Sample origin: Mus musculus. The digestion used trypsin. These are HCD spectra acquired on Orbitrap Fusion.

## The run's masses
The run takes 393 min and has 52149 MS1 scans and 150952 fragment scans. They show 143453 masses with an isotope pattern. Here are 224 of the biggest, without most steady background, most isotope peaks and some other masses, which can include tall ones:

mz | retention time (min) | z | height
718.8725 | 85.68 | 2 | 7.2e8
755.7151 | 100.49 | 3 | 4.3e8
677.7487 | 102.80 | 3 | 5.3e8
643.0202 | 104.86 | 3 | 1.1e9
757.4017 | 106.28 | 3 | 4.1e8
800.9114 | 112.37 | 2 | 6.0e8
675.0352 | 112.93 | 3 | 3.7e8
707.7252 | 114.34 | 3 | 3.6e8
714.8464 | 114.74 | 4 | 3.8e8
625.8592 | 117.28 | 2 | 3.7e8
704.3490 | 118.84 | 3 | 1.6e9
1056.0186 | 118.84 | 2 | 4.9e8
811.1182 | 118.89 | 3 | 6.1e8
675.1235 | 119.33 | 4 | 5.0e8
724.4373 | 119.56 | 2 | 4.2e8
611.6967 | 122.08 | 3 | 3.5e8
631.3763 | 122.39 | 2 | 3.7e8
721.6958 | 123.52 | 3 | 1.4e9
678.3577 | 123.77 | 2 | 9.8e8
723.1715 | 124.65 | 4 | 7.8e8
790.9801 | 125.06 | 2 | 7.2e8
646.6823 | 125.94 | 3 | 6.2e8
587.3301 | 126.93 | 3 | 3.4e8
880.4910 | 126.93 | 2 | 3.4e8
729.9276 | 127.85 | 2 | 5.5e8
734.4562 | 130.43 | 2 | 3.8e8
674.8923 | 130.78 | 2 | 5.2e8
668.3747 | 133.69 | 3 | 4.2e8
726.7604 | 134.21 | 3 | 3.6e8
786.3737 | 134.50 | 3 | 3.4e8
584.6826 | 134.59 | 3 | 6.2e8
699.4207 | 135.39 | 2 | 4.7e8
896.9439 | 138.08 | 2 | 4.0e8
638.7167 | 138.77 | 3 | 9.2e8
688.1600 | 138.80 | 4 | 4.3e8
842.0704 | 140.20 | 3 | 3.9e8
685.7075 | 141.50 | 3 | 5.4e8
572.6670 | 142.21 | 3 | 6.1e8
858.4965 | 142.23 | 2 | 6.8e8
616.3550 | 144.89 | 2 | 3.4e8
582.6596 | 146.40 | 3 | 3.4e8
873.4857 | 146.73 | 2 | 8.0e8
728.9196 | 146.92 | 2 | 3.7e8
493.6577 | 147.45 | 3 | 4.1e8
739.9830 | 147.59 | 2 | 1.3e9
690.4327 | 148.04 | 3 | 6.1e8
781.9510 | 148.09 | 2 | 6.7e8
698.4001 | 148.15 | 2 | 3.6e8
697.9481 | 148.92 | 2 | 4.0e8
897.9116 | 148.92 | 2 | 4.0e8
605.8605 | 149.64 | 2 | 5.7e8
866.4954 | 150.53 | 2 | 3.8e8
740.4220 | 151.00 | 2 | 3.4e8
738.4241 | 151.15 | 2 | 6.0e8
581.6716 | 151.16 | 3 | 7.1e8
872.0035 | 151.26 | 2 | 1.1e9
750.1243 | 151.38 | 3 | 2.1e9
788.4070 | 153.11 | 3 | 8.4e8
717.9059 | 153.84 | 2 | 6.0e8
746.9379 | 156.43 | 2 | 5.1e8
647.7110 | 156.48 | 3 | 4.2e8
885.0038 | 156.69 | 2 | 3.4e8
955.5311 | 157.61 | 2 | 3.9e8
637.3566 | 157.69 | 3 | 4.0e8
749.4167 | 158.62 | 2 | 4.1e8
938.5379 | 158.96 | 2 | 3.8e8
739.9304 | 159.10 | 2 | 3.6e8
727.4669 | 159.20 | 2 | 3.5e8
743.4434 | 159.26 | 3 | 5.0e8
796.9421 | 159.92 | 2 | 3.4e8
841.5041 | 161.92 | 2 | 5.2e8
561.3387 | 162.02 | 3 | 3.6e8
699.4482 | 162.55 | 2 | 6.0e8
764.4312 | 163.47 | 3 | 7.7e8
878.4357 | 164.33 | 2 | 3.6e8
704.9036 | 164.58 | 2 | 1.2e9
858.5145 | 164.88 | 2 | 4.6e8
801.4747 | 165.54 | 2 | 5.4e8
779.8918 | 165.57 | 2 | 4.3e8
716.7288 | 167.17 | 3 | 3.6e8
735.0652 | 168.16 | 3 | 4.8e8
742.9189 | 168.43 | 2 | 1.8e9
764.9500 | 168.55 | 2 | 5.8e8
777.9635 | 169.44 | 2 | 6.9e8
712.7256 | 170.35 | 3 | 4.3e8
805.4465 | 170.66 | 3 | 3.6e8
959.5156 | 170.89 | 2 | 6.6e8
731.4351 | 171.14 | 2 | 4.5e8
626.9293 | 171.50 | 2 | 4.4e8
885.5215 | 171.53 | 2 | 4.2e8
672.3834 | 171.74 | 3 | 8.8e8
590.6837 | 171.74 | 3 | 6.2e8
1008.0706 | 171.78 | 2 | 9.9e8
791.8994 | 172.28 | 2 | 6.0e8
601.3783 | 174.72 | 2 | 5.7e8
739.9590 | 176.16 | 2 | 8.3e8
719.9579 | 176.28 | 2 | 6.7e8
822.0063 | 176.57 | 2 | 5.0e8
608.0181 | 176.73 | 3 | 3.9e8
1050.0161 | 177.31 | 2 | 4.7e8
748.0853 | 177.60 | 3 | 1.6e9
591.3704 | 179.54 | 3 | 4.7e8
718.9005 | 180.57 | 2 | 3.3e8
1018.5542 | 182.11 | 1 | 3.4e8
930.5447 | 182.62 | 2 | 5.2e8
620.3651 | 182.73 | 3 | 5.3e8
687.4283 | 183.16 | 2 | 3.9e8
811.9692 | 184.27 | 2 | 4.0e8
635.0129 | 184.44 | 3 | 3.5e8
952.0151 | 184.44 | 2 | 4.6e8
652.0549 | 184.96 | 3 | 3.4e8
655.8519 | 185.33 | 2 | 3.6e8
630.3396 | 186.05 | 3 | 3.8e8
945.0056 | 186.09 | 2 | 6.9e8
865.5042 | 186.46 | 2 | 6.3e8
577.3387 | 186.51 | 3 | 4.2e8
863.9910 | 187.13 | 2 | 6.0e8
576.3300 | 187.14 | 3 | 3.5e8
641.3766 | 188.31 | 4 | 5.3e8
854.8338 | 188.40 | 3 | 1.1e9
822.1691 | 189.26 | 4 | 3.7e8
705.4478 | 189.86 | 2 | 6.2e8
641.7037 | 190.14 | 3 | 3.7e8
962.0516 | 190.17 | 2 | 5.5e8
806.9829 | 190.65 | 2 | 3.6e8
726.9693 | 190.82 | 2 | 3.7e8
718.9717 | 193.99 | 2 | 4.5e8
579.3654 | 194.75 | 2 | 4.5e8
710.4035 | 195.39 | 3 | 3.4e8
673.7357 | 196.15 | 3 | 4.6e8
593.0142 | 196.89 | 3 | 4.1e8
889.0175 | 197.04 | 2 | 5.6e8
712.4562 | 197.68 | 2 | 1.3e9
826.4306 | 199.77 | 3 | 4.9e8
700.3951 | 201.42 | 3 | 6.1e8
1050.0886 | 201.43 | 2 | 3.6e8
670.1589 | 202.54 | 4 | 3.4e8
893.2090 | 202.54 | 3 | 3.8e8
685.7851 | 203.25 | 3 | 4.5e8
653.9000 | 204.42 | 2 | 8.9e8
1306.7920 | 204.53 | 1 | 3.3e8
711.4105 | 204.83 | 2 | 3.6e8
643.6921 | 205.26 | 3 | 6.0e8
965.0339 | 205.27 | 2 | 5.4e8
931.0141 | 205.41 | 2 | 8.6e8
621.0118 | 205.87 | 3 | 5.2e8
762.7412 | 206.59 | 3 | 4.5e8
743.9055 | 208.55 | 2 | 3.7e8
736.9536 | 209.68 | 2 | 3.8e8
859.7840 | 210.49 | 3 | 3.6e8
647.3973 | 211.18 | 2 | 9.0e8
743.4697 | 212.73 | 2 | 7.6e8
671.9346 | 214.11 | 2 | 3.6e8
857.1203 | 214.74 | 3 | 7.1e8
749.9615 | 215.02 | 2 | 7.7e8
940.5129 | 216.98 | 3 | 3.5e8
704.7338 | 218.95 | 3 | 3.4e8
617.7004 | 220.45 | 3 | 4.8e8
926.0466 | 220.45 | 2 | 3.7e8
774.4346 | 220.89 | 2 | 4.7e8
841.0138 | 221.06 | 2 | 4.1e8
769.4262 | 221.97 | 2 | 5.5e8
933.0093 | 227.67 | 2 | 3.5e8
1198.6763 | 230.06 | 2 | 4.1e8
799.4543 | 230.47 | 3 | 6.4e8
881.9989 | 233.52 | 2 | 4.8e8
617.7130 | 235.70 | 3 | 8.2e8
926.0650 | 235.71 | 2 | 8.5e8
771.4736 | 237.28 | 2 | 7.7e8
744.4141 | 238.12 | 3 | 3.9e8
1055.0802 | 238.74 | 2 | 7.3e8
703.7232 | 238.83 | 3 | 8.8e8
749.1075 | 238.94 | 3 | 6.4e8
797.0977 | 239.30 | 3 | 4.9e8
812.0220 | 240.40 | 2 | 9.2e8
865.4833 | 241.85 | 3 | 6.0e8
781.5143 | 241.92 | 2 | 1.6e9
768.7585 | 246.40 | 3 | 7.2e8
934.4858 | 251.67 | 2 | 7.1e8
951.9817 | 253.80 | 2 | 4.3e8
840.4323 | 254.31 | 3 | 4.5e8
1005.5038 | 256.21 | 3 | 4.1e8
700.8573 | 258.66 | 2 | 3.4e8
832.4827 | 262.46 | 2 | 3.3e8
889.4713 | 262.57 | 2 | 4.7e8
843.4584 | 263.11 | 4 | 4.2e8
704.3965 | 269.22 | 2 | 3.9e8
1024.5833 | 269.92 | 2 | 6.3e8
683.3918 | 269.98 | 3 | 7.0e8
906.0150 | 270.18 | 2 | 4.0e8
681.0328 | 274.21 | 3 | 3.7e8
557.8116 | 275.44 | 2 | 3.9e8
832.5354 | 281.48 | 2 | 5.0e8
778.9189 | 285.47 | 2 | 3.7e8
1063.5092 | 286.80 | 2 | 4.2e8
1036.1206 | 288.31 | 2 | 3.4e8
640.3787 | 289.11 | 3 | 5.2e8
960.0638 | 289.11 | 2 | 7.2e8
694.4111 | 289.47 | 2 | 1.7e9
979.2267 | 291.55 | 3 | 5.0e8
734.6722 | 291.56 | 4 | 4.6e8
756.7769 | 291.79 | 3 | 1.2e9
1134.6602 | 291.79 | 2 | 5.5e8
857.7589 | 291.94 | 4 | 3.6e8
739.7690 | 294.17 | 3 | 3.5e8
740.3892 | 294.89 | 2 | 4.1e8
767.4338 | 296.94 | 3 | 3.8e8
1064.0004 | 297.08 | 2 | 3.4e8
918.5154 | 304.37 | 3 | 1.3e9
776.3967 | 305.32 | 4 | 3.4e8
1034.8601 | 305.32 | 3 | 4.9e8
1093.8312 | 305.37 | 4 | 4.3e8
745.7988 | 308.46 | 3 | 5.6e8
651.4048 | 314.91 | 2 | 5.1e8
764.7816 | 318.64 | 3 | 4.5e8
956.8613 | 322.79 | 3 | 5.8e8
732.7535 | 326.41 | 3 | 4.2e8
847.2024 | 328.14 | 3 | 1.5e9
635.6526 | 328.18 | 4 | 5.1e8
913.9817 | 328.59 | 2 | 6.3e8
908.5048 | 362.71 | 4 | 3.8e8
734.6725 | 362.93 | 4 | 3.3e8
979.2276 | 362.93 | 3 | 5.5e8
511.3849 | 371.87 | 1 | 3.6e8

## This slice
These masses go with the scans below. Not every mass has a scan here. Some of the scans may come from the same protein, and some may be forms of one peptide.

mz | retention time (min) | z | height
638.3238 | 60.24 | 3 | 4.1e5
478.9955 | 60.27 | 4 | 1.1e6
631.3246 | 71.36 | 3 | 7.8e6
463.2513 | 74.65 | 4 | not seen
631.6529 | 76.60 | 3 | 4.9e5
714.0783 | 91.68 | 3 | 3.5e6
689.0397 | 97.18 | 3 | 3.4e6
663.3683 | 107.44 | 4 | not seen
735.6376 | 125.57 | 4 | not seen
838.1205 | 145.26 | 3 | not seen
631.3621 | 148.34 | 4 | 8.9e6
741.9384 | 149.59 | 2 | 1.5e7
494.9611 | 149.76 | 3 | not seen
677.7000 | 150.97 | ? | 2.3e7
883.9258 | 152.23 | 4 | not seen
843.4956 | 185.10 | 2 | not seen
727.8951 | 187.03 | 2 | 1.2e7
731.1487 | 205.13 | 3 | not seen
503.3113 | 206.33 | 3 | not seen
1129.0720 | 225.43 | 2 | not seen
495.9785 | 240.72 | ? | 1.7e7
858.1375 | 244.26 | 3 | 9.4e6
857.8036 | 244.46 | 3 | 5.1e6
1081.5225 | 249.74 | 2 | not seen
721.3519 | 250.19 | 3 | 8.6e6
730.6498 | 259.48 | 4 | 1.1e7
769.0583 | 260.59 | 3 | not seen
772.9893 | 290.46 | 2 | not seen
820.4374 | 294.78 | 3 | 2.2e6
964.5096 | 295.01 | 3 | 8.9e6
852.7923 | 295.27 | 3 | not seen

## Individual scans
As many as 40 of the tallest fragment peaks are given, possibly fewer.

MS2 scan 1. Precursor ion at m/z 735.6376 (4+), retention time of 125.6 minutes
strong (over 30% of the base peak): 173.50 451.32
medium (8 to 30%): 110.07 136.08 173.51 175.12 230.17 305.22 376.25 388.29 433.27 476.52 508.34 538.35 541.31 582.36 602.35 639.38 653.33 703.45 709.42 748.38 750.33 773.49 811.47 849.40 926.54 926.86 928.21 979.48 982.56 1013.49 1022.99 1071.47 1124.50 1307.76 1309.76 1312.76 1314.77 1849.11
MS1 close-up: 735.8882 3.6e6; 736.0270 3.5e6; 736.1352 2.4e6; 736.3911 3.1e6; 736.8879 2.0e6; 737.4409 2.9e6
Interpreted peaks: 451.32 = y1 +K[TMTpro], 508.34 = y2 +G, 982.56 = y6, 748.38 = b4, 1071.47 = b6 +YC[Carbamidomethyl], 653.33 = b11^3+, 110.07 = H immonium, 136.08 = Y immonium, 305.22 = tag ion
Sequence: [TMTpro]-EQADYC[Carbamidomethyl]VSHMK[TMTpro]PYVDGK[TMTpro]
Confidence in the match: 90%
From: Spectrin alpha chain, non-erythrocytic 1 (Sptan1, P16546)

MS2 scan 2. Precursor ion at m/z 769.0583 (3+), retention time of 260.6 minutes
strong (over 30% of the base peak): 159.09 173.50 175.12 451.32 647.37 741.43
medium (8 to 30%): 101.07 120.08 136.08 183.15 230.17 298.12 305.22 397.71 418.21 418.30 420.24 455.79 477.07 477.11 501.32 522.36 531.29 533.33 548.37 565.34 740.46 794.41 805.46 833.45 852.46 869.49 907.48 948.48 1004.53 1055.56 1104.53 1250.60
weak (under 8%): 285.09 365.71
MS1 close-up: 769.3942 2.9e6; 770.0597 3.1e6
Interpreted peaks: 175.12 = y1 +R, 418.21 = y3 +QD, 531.29 = y4 +I, 741.43 = y6 +PL, 869.49 = y7 +Q, 1055.56 = y8 +W, 420.24 = b1 +[TMTpro]-D, 533.33 = b2 +I, 647.37 = b3 +N, 833.45 = b4 +W, 948.48 = b5 +D, 1250.60 = b8 +SSQ, 852.46 = y7-NH3, 1104.53 = b7-H2O, 805.46 = a4, 101.07 = Q immonium, 159.09 = W immonium, 305.22 = tag ion
Sequence: [TMTpro]-DINWDSSQWQPLIQDR
Confidence in the match: 99%
From: Regulator of nonsense transcripts 1 (Upf1, Q9EPU0)

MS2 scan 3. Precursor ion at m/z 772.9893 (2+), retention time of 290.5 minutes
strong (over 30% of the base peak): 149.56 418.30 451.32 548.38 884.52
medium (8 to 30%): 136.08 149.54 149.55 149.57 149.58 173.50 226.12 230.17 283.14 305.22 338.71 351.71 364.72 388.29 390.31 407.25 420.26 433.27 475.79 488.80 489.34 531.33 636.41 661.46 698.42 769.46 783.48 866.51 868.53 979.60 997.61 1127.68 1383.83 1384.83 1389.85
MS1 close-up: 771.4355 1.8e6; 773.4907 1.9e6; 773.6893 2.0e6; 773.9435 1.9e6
Interpreted peaks: 451.32 = y1 +K[TMTpro], 548.38 = y2 +P, 661.46 = y3 +L, 1127.68 = y7, 418.30 = b1 +[TMTpro]-I, 489.34 = b2 +A, 636.41 = b3 +F, 783.48 = b4 +F, 884.52 = b5 +T, 997.61 = b6 +L, 866.51 = b5-H2O, 979.60 = b6-H2O, 390.31 = a1, 305.22 = tag ion
Sequence: [TMTpro]-IAFFTLPK[TMTpro]
Confidence in the match: 99%
From: Regulator of nonsense transcripts 1 (Upf1, Q9EPU0)

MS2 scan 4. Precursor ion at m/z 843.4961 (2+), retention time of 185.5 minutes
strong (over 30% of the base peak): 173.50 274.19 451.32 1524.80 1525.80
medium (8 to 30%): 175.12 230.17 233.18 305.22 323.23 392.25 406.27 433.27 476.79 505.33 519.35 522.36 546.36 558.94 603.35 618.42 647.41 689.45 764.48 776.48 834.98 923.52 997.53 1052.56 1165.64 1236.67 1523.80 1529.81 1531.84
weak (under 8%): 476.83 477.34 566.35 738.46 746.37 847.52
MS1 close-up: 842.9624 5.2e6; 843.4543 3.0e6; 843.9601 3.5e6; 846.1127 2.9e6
Interpreted peaks: 451.32 = y1 +K[TMTpro], 566.35 = y2 +D, 997.53 = y6, 392.25 = b1 +[TMTpro]-S, 505.33 = b2 +I, 618.42 = b3 +L, 689.45 = b4 +A, 776.48 = b5 +S, 847.52 = b6 +A, 477.34 = a2, 834.98 = parent-NH3^2+, 305.22 = tag ion
Sequence: [TMTpro]-SILASASWDK[TMTpro]
Confidence in the match: 90%
From: Periodic tryptophan protein 2 homolog (Pwp2, Q8BU03)

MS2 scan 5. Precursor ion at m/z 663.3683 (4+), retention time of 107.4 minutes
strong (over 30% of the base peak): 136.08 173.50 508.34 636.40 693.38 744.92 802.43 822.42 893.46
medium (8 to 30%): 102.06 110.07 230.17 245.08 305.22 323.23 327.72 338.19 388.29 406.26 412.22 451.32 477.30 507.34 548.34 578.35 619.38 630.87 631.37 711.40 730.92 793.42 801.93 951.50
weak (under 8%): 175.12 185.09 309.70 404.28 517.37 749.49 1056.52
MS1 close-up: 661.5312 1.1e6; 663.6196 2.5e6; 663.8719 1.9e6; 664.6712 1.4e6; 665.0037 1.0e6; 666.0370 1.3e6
Interpreted peaks: 451.32 = y1 +K[TMTpro], 508.34 = y2 +G, 636.40 = y3 +Q, 749.49 = y4 +L, 406.26 = b1 +[TMTpro]-T, 477.30 = b2 +A, 578.35 = b3 +T, 693.38 = b4 +D, 822.42 = b5 +E, 893.46 = b6 +A, 1056.52 = b7 +Y, 744.92 = b8^2+ +K[TMTpro], 802.43 = b9^2+ +D, 951.50 = b12^2+ +PSN, 619.38 = y3-NH3, 793.42 = b9-H2O^2+, 185.09 = internal PS, 245.08 = internal DE, 412.22 = internal PSNL, 548.34 = internal K[TMTpro]D, 711.40 = internal YK[TMTpro]D, 102.06 = E immonium, 136.08 = Y immonium, 305.22 = tag ion
Sequence: [TMTpro]-TATDEAYK[TMTpro]DPSNLQGK[TMTpro]
Confidence in the match: 99%
From: Spectrin alpha chain, non-erythrocytic 1 (Sptan1, P16546)

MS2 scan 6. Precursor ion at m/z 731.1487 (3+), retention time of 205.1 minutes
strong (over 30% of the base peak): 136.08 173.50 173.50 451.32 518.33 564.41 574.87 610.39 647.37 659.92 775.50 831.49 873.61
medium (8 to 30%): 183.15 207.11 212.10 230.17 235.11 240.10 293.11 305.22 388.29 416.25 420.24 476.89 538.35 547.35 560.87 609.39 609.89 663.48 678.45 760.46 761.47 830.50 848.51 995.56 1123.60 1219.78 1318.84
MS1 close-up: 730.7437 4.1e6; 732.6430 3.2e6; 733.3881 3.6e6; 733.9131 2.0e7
Interpreted peaks: 451.32 = y1 +K[TMTpro], 564.41 = y2 +L, 663.48 = y3 +V, 873.61 = y5 +PI, 518.33 = b4^2+, 574.87 = b5^2+ +I, 1219.78 = b6 +A, 610.39 = b6^2+, 1318.84 = b7 +V, 659.92 = b7^2+, 305.22 = tag ion
Sequence: [TMTpro]-K[TMTpro]NPSIAVPIVLK[TMTpro]
Confidence in the match: 99%
From: Paired amphipathic helix protein Sin3a (Sin3a, Q60520)

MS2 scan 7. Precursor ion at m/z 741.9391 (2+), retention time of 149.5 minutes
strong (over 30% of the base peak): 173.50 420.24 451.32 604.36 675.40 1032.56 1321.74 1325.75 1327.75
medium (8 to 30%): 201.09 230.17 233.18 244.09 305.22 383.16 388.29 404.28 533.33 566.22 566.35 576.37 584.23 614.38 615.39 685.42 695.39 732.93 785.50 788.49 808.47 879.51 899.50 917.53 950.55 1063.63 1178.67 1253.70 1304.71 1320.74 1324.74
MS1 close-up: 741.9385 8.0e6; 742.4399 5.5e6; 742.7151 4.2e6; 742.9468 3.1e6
Interpreted peaks: 451.32 = y1 +K[TMTpro], 566.35 = y2 +D, 695.39 = y3 +E, 808.47 = y4 +L, 879.51 = y5 +A, 950.55 = y6 +A, 1063.63 = y7 +L, 420.24 = b1 +[TMTpro]-D, 533.33 = b2 +L, 604.36 = b3 +A, 675.40 = b4 +A, 788.49 = b5 +L, 917.53 = b6 +E, 1032.56 = b7 +D, 576.37 = a3, 732.93 = parent-H2O^2+, 305.22 = tag ion
Sequence: [TMTpro]-DLAALEDK[TMTpro]
Confidence in the match: 99%
From: Spectrin alpha chain, non-erythrocytic 1 (Sptan1, P16546)

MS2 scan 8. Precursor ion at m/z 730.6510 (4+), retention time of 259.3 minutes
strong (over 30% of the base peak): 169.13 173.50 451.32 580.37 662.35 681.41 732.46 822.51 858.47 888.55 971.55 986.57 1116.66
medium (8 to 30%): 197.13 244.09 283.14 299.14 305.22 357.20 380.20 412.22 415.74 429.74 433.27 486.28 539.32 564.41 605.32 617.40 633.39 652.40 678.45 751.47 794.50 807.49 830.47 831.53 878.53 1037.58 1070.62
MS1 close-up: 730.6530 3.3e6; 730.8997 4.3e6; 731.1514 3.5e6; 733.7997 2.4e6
Interpreted peaks: 451.32 = y1 +K[TMTpro], 580.37 = y2 +E, 681.41 = y3 +T, 794.50 = y4 +L, 1037.58 = y6 +DQ, 433.27 = b1 +[TMTpro]-Q, 605.32 = b3 +GN[Deamidated], 662.35 = b4 +G, 858.47 = b6 +PV, 971.55 = b7 +L, 1070.62 = b8 +V, 830.47 = a6, 299.14 = internal PSN, 412.22 = internal PSNI, 305.22 = tag ion
Sequence: [TMTpro]-QGN[Deamidated]GPVLVC[Carbamidomethyl]APSNIAVDQLTEK[TMTpro]
Confidence in the match: 95%
From: Regulator of nonsense transcripts 1 (Upf1, Q9EPU0)

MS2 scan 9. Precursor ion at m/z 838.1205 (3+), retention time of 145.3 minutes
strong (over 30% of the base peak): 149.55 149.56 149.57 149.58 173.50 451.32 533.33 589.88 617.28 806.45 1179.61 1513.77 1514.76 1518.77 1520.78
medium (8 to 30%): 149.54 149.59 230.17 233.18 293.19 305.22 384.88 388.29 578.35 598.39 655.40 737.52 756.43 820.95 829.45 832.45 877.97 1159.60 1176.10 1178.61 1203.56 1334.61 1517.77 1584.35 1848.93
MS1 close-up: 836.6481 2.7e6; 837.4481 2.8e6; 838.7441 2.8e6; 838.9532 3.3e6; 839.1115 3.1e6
Interpreted peaks: 451.32 = y1 +K[TMTpro], 598.39 = y2 +F, 1203.56 = y7, 1334.61 = y8 +M, 737.52 = b1 +[TMTpro]-K[TMTpro], 533.33 = b4^2+ +AEQ, 589.88 = b5^2+ +L, 655.40 = b6^2+ +M, 756.43 = b8^2+ +SD, 820.95 = b9^2+ +E, 877.97 = b10^2+ +N, 832.45 = parent-NH3^3+, 305.22 = tag ion
Sequence: [TMTpro]-K[TMTpro]AEQLMSDENC[Carbamidomethyl]FK[TMTpro]
Confidence in the match: 99%
From: Paired amphipathic helix protein Sin3a (Sin3a, Q60520)

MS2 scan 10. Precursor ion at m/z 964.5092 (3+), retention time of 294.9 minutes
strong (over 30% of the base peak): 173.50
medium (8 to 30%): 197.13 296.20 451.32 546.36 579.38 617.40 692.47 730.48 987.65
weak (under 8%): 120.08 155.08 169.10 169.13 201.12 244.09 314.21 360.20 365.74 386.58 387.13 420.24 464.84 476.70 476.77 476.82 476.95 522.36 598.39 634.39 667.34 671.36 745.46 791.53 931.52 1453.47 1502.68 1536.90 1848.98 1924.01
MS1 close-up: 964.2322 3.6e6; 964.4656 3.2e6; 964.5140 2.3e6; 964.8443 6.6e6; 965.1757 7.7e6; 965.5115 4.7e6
Interpreted peaks: 451.32 = y1 +K[TMTpro], 522.36 = y2 +A, 579.38 = y3 +G, 692.47 = y4 +L, 791.53 = y5 +V, 987.65 = y7 +PV, 201.12 = b2 +SI, 314.21 = b3 +L, 671.36 = b6 +IDE, 296.20 = b3-H2O, 387.13 = internal PEC[Carbamidomethyl]
Sequence: SILIDESTQATEPEC[Carbamidomethyl]MVPVVLGAK[TMTpro]
Confidence in the match: 90%
From: Regulator of nonsense transcripts 1 (Upf1, Q9EPU0)

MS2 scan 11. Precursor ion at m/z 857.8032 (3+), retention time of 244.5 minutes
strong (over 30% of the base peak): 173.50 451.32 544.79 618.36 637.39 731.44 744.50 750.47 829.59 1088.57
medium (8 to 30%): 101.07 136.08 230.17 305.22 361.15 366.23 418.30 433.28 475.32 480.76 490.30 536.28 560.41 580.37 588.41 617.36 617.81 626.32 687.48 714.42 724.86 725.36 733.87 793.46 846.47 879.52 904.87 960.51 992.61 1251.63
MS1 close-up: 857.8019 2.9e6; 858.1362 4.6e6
Interpreted peaks: 451.32 = y1 +K[TMTpro], 580.37 = y2 +E, 637.39 = y3 +G, 750.47 = y4 +L, 879.52 = y5 +E, 992.61 = y6 +L, 433.28 = b1 +[TMTpro]-Q, 490.30 = b2 +G, 618.36 = b3 +Q, 731.44 = b4 +I, 846.47 = b5 +D, 960.51 = b6 +N, 1088.57 = b7 +Q, 1251.63 = b8 +Y, 714.42 = b4-NH3, 101.07 = Q immonium, 136.08 = Y immonium, 305.22 = tag ion
Sequence: [TMTpro]-QGQIDNQYQSLLELGEK[TMTpro]
Confidence in the match: 99%
From: a variant or close relative of Spectrin alpha chain, non-erythrocytic 1 (Sptan1, P16546)

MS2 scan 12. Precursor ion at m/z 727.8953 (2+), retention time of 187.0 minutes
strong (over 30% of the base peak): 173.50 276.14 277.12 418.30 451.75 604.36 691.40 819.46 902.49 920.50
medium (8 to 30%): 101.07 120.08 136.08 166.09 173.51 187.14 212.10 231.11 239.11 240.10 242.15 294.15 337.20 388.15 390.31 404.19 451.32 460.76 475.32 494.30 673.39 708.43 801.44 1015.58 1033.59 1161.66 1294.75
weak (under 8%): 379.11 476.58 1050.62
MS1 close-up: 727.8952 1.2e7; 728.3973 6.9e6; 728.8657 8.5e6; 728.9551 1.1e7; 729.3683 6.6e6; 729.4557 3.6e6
Interpreted peaks: 166.09 = y1 +F, 294.15 = y2 +Q, 418.30 = b1 +[TMTpro]-L, 475.32 = b2 +G, 604.36 = b3 +E, 691.40 = b4 +S, 819.46 = b5 +Q, 920.50 = b6 +T, 1033.59 = b7 +L, 1161.66 = b8 +Q, 276.14 = y2-H2O, 277.12 = y2-NH3, 404.19 = y3-H2O, 673.39 = b4-H2O, 801.44 = b5-H2O, 902.49 = b6-H2O, 1015.58 = b7-H2O, 390.31 = a1, 242.15 = internal LQ, 101.07 = Q immonium, 120.08 = F immonium
Sequence: [TMTpro]-LGESQTLQQF
Confidence in the match: 99%
From: Spectrin alpha chain, non-erythrocytic 1 (Sptan1, P16546)

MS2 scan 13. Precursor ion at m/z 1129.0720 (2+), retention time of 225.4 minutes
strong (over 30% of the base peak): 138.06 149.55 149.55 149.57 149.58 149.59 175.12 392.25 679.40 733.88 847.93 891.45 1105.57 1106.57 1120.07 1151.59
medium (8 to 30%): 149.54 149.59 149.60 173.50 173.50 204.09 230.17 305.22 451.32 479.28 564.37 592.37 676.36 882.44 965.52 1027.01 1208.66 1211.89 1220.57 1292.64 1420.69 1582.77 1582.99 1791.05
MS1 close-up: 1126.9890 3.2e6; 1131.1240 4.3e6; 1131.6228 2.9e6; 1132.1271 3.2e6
Interpreted peaks: 175.12 = y1 +R, 1106.57 = y9, 1292.64 = y11 +AD, 1420.69 = y12 +Q, 392.25 = b1 +[TMTpro]-S, 479.28 = b2 +S, 592.37 = b3 +L, 679.40 = b4 +S, 965.52 = b7 +SAQ, 1151.59 = b9 +AD, 564.37 = a3, 1120.07 = parent-H2O^2+, 305.22 = tag ion
Sequence: [TMTpro]-SSLSSAQADFNQ[Deamidated]LAELDR
Confidence in the match: 35%
Other contenders: [TMTpro]-SSLSSAQADFN[Deamidated]QLAELDR (35%); [TMTpro]-SSLSSAQADFNQLAELDR picked at isotope +1 (5%)
From: Spectrin alpha chain, non-erythrocytic 1 (Sptan1, P16546), if the peptide is right

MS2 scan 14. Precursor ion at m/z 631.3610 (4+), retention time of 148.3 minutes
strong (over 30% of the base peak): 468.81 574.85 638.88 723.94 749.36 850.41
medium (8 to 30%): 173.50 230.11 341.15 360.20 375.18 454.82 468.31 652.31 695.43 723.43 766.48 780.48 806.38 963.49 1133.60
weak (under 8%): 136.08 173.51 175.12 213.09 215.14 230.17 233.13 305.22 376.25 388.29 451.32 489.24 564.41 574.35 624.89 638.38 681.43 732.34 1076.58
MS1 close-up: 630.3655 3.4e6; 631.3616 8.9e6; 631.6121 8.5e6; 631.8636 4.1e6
Interpreted peaks: 175.12 = y1 +R, 360.20 = y3 +GQ, 489.24 = y4 +E, 652.31 = y5 +Y, 749.36 = y6 +P, 375.18 = y6^2+, 850.41 = y7 +T, 963.49 = y8 +I, 1076.58 = y9 +I, 1133.60 = y10 +G, 376.25 = b1 +[TMTpro]-A, 468.81 = b4^2+ +GAK[TMTpro], 574.85 = b6^2+ +PD, 638.88 = b7^2+ +Q, 695.43 = b8^2+ +I, 723.94 = b9^2+ +G, 780.48 = b10^2+ +I, 732.34 = y6-NH3, 213.09 = internal PD, 215.14 = internal IT, 341.15 = internal PDQ, 136.08 = Y immonium, 305.22 = tag ion
Sequence: [TMTpro]-AGAK[TMTpro]PDQIGIITPYEGQR
Confidence in the match: 99%
From: Regulator of nonsense transcripts 1 (Upf1, Q9EPU0)

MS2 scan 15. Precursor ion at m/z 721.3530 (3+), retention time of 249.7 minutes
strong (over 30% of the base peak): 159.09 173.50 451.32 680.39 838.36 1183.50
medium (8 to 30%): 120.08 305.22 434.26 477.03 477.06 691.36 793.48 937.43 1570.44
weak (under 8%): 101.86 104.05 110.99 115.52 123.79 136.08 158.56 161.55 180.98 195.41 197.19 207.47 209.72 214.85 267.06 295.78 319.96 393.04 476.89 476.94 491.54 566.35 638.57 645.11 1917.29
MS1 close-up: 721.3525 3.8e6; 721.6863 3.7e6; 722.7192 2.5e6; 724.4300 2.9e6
Interpreted peaks: 451.32 = y1 +K[TMTpro], 566.35 = y2 +D, 680.39 = y3 +N, 793.48 = y4 +I, 434.26 = b1 +[TMTpro]-E, 838.36 = b4 +C[Carbamidomethyl]ED, 937.43 = b5 +V, 1183.50 = b7 +MD, 104.05 = M immonium, 159.09 = W immonium, 305.22 = tag ion
Sequence: [TMTpro]-EC[Carbamidomethyl]EDVMDWINDK[TMTpro]
Confidence in the match: 99%
From: Spectrin alpha chain, non-erythrocytic 1 (Sptan1, P16546)

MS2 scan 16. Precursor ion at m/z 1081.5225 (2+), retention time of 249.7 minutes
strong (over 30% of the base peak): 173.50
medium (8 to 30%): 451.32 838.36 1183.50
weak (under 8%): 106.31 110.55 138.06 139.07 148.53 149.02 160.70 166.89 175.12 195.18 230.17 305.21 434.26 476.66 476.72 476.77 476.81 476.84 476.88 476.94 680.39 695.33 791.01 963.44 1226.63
Same neutral mass as scan 15, in a different charge state and at about the same time. The peaks in common include that scan's b1, b4, b7, y1 and y3.
Interpreted peaks: 451.32 = y1 +K[TMTpro], 680.39 = y3 +ND, 434.26 = b1 +[TMTpro]-E, 838.36 = b4 +C[Carbamidomethyl]ED, 1183.50 = b7 +VMD, 695.33 = a3, 305.21 = tag ion
Sequence: [TMTpro]-EC[Carbamidomethyl]EDVMDWINDK[TMTpro]
Confidence in the match: 90%
From: Spectrin alpha chain, non-erythrocytic 1 (Sptan1, P16546)

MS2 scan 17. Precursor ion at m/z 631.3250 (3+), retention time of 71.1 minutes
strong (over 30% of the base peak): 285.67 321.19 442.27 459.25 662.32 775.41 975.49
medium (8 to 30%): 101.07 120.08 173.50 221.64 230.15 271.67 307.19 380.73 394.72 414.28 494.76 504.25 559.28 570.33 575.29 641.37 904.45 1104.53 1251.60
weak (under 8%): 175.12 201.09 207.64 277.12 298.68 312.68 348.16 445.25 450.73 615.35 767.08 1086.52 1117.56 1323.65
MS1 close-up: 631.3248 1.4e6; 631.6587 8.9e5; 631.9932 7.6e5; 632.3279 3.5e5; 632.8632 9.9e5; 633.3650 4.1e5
Interpreted peaks: 175.12 = y1 +R, 504.25 = y4 +NQS, 575.29 = y5 +A, 662.32 = y6 +S, 775.41 = y7 +L, 904.45 = y8 +E, 975.49 = y9 +A, 1104.53 = y10 +E, 1251.60 = y11 +F, 442.27 = b1 +[TMTpro]-H, 221.64 = b1^2+, 570.33 = b2 +Q, 285.67 = b2^2+, 641.37 = b3 +A, 321.19 = b3^2+, 394.72 = b4^2+ +F, 459.25 = b5^2+ +E, 494.76 = b6^2+ +A, 1117.56 = b7 +E, 559.28 = b7^2+, 1086.52 = y10-H2O, 312.68 = b3-NH3^2+, 450.73 = b5-NH3^2+, 414.28 = a1, 201.09 = internal EA, 277.12 = internal FE, 348.16 = internal AFE, 101.07 = Q immonium, 120.08 = F immonium
Sequence: [TMTpro]-HQAFEAELSANQSR
Confidence in the match: 99%
From: Spectrin alpha chain, non-erythrocytic 1 (Sptan1, P16546)

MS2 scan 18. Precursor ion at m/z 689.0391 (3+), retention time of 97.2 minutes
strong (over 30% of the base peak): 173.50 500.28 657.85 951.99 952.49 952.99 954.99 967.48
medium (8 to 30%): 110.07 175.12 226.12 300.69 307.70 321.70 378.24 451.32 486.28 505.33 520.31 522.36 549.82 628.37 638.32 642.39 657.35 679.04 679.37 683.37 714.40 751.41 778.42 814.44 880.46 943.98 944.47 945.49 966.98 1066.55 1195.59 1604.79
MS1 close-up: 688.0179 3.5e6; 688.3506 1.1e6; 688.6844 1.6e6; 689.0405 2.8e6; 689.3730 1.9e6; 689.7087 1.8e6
Interpreted peaks: 175.12 = y1 +R, 638.32 = y5, 751.41 = y6 +L, 880.46 = y7 +E, 967.48 = y8 +S, 1066.55 = y9 +V, 1195.59 = y10 +E, 1604.79 = y14, 500.28 = b6^2+, 549.82 = b7^2+ +V, 657.85 = b9^2+ +SE, 714.40 = b10^2+ +L, 778.42 = b11^2+ +Q, 628.37 = b3-NH3, 683.37 = parent-NH3^3+
Sequence: [TMTpro]-RPSPQEVSELQATYR
Confidence in the match: 99%
From: Activating signal cointegrator 1 (Trip4, Q9QXN3)

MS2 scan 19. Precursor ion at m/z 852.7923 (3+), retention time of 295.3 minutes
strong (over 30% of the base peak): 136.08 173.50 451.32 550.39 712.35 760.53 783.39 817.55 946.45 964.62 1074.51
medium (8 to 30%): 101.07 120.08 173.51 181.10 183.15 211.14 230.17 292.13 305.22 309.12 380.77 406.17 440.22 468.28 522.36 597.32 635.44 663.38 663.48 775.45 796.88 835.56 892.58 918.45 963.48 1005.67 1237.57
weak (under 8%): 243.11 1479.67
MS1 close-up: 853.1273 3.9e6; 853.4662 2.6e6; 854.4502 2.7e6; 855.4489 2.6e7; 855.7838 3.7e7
Interpreted peaks: 451.32 = y1 +K[TMTpro], 550.39 = y2 +V, 663.48 = y3 +L, 760.53 = y4 +P, 380.77 = y4^2+, 817.55 = y5 +G, 964.62 = y6 +F, 468.28 = b1 +[TMTpro]-Y, 597.32 = b2 +E, 712.35 = b3 +D, 783.39 = b4 +A, 946.45 = b5 +Y, 1074.51 = b6 +Q, 1237.57 = b7 +Y, 1479.67 = b9 +QN, 918.45 = a5, 183.15 = internal PL-CO, 211.14 = internal PL, 243.11 = internal QN, 292.13 = internal YQ, 406.17 = internal YQN, 101.07 = Q immonium, 120.08 = F immonium, 136.08 = Y immonium, 305.22 = tag ion
Sequence: [TMTpro]-YEDAYQYQNIFGPLVK[TMTpro]
Confidence in the match: 99%
From: Regulator of nonsense transcripts 1 (Upf1, Q9EPU0)

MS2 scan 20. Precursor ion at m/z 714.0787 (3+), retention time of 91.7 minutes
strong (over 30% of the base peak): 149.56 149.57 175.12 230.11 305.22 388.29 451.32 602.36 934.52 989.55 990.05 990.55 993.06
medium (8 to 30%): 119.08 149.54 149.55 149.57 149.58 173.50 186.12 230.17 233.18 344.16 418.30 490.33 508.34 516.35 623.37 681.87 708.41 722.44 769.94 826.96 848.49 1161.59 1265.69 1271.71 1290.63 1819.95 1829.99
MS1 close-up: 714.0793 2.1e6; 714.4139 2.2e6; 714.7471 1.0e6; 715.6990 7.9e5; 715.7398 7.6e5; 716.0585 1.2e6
Interpreted peaks: 175.12 = y1 +R, 602.36 = y5, 1161.59 = y10, 1290.63 = y11 +E, 418.30 = b1 +[TMTpro]-L, 490.33 = b3^2+ +K[TMTpro]E, 769.94 = b8^2+, 826.96 = b9^2+ +N, 708.41 = parent-NH3^3+, 305.22 = tag ion
Sequence: [TMTpro]-LK[TMTpro]ESQTQDNITVR
Confidence in the match: 99%
From: Regulator of nonsense transcripts 1 (Upf1, Q9EPU0)

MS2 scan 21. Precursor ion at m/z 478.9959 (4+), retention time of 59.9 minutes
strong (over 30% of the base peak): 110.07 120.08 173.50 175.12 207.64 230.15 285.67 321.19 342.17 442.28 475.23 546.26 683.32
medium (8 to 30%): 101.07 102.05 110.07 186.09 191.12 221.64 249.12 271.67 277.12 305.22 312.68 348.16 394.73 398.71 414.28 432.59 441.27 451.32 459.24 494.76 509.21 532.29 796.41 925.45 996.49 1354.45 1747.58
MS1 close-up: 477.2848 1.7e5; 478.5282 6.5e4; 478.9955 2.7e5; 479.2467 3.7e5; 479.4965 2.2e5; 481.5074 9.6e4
Interpreted peaks: 175.12 = y1 +R, 475.23 = y4 +NAD, 546.26 = y5 +A, 683.32 = y6 +H, 342.17 = y6^2+, 796.41 = y7 +L, 398.71 = y7^2+, 925.45 = y8 +E, 996.49 = y9 +A, 442.28 = b1 +[TMTpro]-H, 221.64 = b1^2+, 285.67 = b2^2+ +Q, 321.19 = b3^2+ +A, 394.73 = b4^2+ +F, 459.24 = b5^2+ +E, 494.76 = b6^2+ +A, 312.68 = b3-NH3^2+, 414.28 = a1, 186.09 = internal AN, 249.12 = internal FE-CO, 277.12 = internal FE, 348.16 = internal AFE, 101.07 = Q immonium, 102.05 = E immonium, 110.07 = H immonium, 120.08 = F immonium, 305.22 = tag ion
Sequence: [TMTpro]-HQAFEAELHANADR
Confidence in the match: 99%
From: Spectrin alpha chain, non-erythrocytic 1 (Sptan1, P16546)

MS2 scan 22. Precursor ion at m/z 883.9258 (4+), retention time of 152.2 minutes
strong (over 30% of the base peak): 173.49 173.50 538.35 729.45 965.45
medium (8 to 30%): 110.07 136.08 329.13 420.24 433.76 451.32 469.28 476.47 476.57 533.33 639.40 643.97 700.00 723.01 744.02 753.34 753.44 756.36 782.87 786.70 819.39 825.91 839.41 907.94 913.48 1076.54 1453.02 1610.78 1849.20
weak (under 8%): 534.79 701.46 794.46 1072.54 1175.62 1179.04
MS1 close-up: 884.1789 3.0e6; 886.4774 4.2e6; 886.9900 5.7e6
Interpreted peaks: 451.32 = y1 +K[TMTpro], 538.35 = y2 +S, 639.40 = y3 +T, 753.44 = y4 +N, 913.48 = y5 +C[Carbamidomethyl], 1076.54 = y6 +Y, 1175.62 = y7 +V, 420.24 = b1 +[TMTpro]-D, 533.33 = b2 +L, 729.45 = b4 +PV, 433.76 = b5^2+ +H, 469.28 = b6^2+ +A, 782.87 = b11^2+, 839.41 = b12^2+ +I, 907.94 = b13^2+ +H, 965.45 = b14^2+ +D, 643.97 = b14^3+, 700.00 = b16^3+ +PA, 753.34 = b17^3+ +C[Carbamidomethyl], 1179.04 = b18^2+ +V, 819.39 = b19^3+ +V, 701.46 = a4, 329.13 = internal PAC[Carbamidomethyl], 110.07 = H immonium, 136.08 = Y immonium
Sequence: [TMTpro]-DLPVHAC[Carbamidomethyl]SYC[Carbamidomethyl]GIHDPAC[Carbamidomethyl]VVYC[Carbamidomethyl]NTSK[TMTpro] picked at isotope +1
Confidence in the match: 99%
From: Regulator of nonsense transcripts 1 (Upf1, Q9EPU0)

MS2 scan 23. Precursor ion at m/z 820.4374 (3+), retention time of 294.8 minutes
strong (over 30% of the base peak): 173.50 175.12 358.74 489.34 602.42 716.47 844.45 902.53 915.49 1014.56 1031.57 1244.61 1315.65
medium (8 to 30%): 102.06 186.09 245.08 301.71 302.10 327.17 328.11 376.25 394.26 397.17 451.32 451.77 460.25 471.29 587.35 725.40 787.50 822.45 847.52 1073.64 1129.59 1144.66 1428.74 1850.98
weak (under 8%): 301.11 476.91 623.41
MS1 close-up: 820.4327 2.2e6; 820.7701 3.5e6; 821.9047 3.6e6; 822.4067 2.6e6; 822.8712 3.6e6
Interpreted peaks: 175.12 = y1 +R, 587.35 = y5, 844.45 = y8 +GAE, 915.49 = y9 +A, 1014.56 = y10 +V, 1129.59 = y11 +D, 1244.61 = y12 +N[Deamidated], 1315.65 = y13 +A, 1428.74 = y14 +L, 376.25 = b1 +[TMTpro]-A, 489.34 = b2 +L, 602.42 = b3 +I, 716.47 = b4 +N, 787.50 = b5 +A, 902.53 = b6 +D, 1031.57 = b7 +E, 1144.66 = b8 +L, 186.09 = internal NA, 245.08 = internal DE, 301.11 = internal NAD, 302.10 = internal AN[Deamidated]D, 102.06 = E immonium
Sequence: [TMTpro]-ALINADELAN[Deamidated]DVAGAEALLDR
Confidence in the match: 99%
From: Spectrin alpha chain, non-erythrocytic 1 (Sptan1, P16546)

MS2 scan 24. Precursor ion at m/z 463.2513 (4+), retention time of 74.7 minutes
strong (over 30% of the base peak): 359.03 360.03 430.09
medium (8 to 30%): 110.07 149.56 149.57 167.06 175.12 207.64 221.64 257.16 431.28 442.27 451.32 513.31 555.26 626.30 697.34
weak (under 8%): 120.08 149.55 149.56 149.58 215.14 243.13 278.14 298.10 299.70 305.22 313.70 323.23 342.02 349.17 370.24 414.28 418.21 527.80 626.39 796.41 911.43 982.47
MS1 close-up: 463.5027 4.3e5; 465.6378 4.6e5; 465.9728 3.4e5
Interpreted peaks: 175.12 = y1 +R, 418.21 = y3 +QD, 555.26 = y4 +H, 278.14 = y4^2+, 626.30 = y5 +A, 697.34 = y6 +A, 349.17 = y6^2+, 796.41 = y7 +V, 911.43 = y8 +D, 982.47 = y9 +A, 442.27 = b1 +[TMTpro]-H, 221.64 = b1^2+, 513.31 = b2 +A, 257.16 = b2^2+, 626.39 = b3 +L, 313.70 = b3^2+, 370.24 = b4^2+ +L, 527.80 = b7^2+ +EAD, 414.28 = a1, 110.07 = H immonium, 305.22 = tag ion
Sequence: [TMTpro]-HALLEADVAAHQDR
Confidence in the match: 99%
From: Spectrin alpha chain, non-erythrocytic 1 (Sptan1, P16546)

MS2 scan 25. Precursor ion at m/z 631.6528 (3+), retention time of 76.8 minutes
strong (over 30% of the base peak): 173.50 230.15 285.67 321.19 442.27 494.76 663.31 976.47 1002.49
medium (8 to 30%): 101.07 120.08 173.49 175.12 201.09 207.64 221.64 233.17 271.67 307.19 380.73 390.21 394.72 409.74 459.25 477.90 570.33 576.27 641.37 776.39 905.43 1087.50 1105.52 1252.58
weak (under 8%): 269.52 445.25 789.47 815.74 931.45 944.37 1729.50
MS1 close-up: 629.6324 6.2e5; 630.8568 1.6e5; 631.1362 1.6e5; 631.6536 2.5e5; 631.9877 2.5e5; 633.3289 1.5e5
Compared with scan 17, this peptide measures about 0.98 Da heavier. Shared peaks include that scan's b2, b2^2+, b3, b3^2+, b4^2+, b5^2+, b6^2+ and y1. Shifted by that mass: scan 17's y5 to 576.27, y6 to 663.31, y7 to 776.39, y8 to 905.43, y9 to 976.47.
Interpreted peaks: 175.12 = y1 +R, 390.21 = y3 +QS, 576.27 = y5 +AN[Deamidated], 663.31 = y6 +S, 776.39 = y7 +L, 905.43 = y8 +E, 976.47 = y9 +A, 1105.52 = y10 +E, 1252.58 = y11 +F, 442.27 = b1 +[TMTpro]-H, 221.64 = b1^2+, 570.33 = b2 +Q, 285.67 = b2^2+, 641.37 = b3 +A, 321.19 = b3^2+, 394.72 = b4^2+ +F, 459.25 = b5^2+ +E, 494.76 = b6^2+ +A, 1087.50 = y10-H2O, 201.09 = internal EA, 101.07 = Q immonium, 120.08 = F immonium
Sequence: [TMTpro]-HQAFEAELSAN[Deamidated]QSR
Confidence in the match: 95%
From: Spectrin alpha chain, non-erythrocytic 1 (Sptan1, P16546)

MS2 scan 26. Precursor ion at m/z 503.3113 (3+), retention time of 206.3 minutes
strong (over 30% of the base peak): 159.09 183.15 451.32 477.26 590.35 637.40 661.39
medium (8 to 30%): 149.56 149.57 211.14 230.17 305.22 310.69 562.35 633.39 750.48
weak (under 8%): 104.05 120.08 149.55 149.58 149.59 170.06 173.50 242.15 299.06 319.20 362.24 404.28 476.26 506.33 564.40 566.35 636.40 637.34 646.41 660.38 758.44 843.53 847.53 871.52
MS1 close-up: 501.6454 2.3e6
Interpreted peaks: 451.32 = y1 +K[TMTpro], 637.40 = y2 +W, 319.20 = y2^2+, 750.48 = y3 +L, 847.53 = y4 +P, 362.24 = b1 +[TMTpro]-G, 477.26 = b2 +D, 590.35 = b3 +L, 661.39 = b4 +A, 758.44 = b5 +P, 871.52 = b6 +L, 310.69 = y2-NH3^2+, 562.35 = a3, 633.39 = a4, 843.53 = a6, 183.15 = internal PL-CO, 211.14 = internal PL, 159.09 = W immonium, 305.22 = tag ion
Sequence: [TMTpro]-GDLAPLWK[TMTpro]
Confidence in the match: 99%
From: Regulator of nonsense transcripts 1 (Upf1, Q9EPU0)

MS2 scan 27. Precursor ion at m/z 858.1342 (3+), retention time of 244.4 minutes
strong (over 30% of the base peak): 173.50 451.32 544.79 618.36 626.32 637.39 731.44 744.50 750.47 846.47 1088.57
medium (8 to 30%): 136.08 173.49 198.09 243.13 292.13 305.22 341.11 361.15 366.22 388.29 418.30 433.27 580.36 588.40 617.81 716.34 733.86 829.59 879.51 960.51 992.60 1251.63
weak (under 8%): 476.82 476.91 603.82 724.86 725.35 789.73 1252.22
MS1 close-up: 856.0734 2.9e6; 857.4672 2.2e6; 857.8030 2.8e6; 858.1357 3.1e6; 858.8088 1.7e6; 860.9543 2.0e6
Interpreted peaks: 451.32 = y1 +K[TMTpro], 580.36 = y2 +E, 637.39 = y3 +G, 750.47 = y4 +L, 879.51 = y5 +E, 992.60 = y6 +L, 433.27 = b1 +[TMTpro]-Q, 618.36 = b3 +GQ, 731.44 = b4 +I, 846.47 = b5 +D, 960.51 = b6 +N, 1088.57 = b7 +Q, 1251.63 = b8 +Y, 243.13 = internal LE, 292.13 = internal QY, 136.08 = Y immonium, 305.22 = tag ion
Sequence: [TMTpro]-QGQIDNQYQSLLELGEK[TMTpro] picked at isotope +1
Confidence in the match: 90%
From: a variant or close relative of Spectrin alpha chain, non-erythrocytic 1 (Sptan1, P16546)

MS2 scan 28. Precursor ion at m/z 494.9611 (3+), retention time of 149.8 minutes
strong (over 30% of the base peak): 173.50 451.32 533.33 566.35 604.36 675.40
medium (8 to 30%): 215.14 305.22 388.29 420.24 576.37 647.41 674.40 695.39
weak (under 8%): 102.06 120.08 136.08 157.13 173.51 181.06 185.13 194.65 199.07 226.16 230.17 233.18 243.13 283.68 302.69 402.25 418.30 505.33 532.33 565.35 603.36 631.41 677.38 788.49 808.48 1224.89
Same neutral mass as scan 7, at another charge and at about the same time. Shared peaks include scan 7's b2, b3, b4, b5, y1, y2, y3 and y4.
Interpreted peaks: 451.32 = y1 +K[TMTpro], 226.16 = y1^2+, 566.35 = y2 +D, 283.68 = y2^2+, 695.39 = y3 +E, 808.48 = y4 +L, 420.24 = b1 +[TMTpro]-D, 533.33 = b2 +L, 604.36 = b3 +A, 675.40 = b4 +A, 788.49 = b5 +L, 677.38 = y3-H2O, 505.33 = a2, 576.37 = a3, 647.41 = a4, 157.13 = internal LA-CO, 185.13 = internal LA, 215.14 = internal LE-CO, 243.13 = internal LE, 102.06 = E immonium, 305.22 = tag ion
Sequence: [TMTpro]-DLAALEDK[TMTpro]
Confidence in the match: 99%
From: Spectrin alpha chain, non-erythrocytic 1 (Sptan1, P16546)

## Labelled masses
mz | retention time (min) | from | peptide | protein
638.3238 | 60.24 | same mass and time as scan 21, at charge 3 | [TMTpro]-HQAFEAELHANADR | Sptan1
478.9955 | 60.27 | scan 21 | [TMTpro]-HQAFEAELHANADR | Sptan1
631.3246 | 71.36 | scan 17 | [TMTpro]-HQAFEAELSANQSR | Sptan1
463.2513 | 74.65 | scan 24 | [TMTpro]-HALLEADVAAHQDR | Sptan1
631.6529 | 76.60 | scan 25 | [TMTpro]-HQAFEAELSAN[Deamidated]QSR | Sptan1
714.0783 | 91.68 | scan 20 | [TMTpro]-LK[TMTpro]ESQTQDNITVR | Upf1
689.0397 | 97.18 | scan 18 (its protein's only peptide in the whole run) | [TMTpro]-RPSPQEVSELQATYR | Trip4 (rests on one peptide)
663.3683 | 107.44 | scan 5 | [TMTpro]-TATDEAYK[TMTpro]DPSNLQGK[TMTpro] | Sptan1
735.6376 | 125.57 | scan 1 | [TMTpro]-EQADYC[Carbamidomethyl]VSHMK[TMTpro]PYVDGK[TMTpro] | Sptan1
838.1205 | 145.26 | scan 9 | [TMTpro]-K[TMTpro]AEQLMSDENC[Carbamidomethyl]FK[TMTpro] | Sin3a
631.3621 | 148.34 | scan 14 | [TMTpro]-AGAK[TMTpro]PDQIGIITPYEGQR | Upf1
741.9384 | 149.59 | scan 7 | [TMTpro]-DLAALEDK[TMTpro] | Sptan1
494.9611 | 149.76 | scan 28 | [TMTpro]-DLAALEDK[TMTpro] | Sptan1
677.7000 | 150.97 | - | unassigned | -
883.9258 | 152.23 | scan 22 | [TMTpro]-DLPVHAC[Carbamidomethyl]SYC[Carbamidomethyl]GIHDPAC[Carbamidomethyl]VVYC[Carbamidomethyl]NTSK[TMTpro] picked at isotope +1 | Upf1
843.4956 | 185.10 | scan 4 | [TMTpro]-SILASASWDK[TMTpro] | Pwp2
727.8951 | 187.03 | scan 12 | [TMTpro]-LGESQTLQQF | Sptan1
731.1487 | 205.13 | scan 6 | [TMTpro]-K[TMTpro]NPSIAVPIVLK[TMTpro] | Sin3a
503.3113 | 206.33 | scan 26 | [TMTpro]-GDLAPLWK[TMTpro] | Upf1
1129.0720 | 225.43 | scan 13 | [TMTpro]-SSLSSAQADFNQ[Deamidated]LAELDR (only a guess) | Sptan1, if the peptide is right
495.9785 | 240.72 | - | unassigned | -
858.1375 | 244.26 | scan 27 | [TMTpro]-QGQIDNQYQSLLELGEK[TMTpro] picked at isotope +1 | a variant or close relative of Sptan1
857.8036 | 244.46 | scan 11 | [TMTpro]-QGQIDNQYQSLLELGEK[TMTpro] | a variant or close relative of Sptan1
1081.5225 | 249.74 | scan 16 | [TMTpro]-EC[Carbamidomethyl]EDVMDWINDK[TMTpro] | Sptan1
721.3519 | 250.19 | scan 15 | [TMTpro]-EC[Carbamidomethyl]EDVMDWINDK[TMTpro] | Sptan1
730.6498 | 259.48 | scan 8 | [TMTpro]-QGN[Deamidated]GPVLVC[Carbamidomethyl]APSNIAVDQLTEK[TMTpro] | Upf1
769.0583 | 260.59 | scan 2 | [TMTpro]-DINWDSSQWQPLIQDR | Upf1
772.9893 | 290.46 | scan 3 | [TMTpro]-IAFFTLPK[TMTpro] | Upf1
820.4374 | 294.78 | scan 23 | [TMTpro]-ALINADELAN[Deamidated]DVAGAEALLDR | Sptan1
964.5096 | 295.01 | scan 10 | SILIDESTQATEPEC[Carbamidomethyl]MVPVVLGAK[TMTpro] | Upf1
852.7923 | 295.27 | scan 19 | [TMTpro]-YEDAYQYQNIFGPLVK[TMTpro] | Upf1

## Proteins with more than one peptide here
- Scans 1, 5, 7, 11, 12, 15, 16, 17, 21, 23, 24, 25, 27 and 28: 10 peptides of Spectrin alpha chain, non-erythrocytic 1 (Sptan1, P16546) or of its close relatives. Scan 13 may belong here too.
- Scans 2, 3, 8, 10, 14, 19, 20, 22 and 26: 9 peptides of Regulator of nonsense transcripts 1 (Upf1, Q9EPU0). These scans cover residues 112-136, 216-231, 291-306, 315-327, 337-344, 374-381, 518-539, 638-661 and 789-806 of its 1124 residues.
- Scans 6 and 9: 2 peptides of Paired amphipathic helix protein Sin3a (Sin3a, Q60520). These scans cover residues 687-698 and 1054-1066 of its 1274 residues.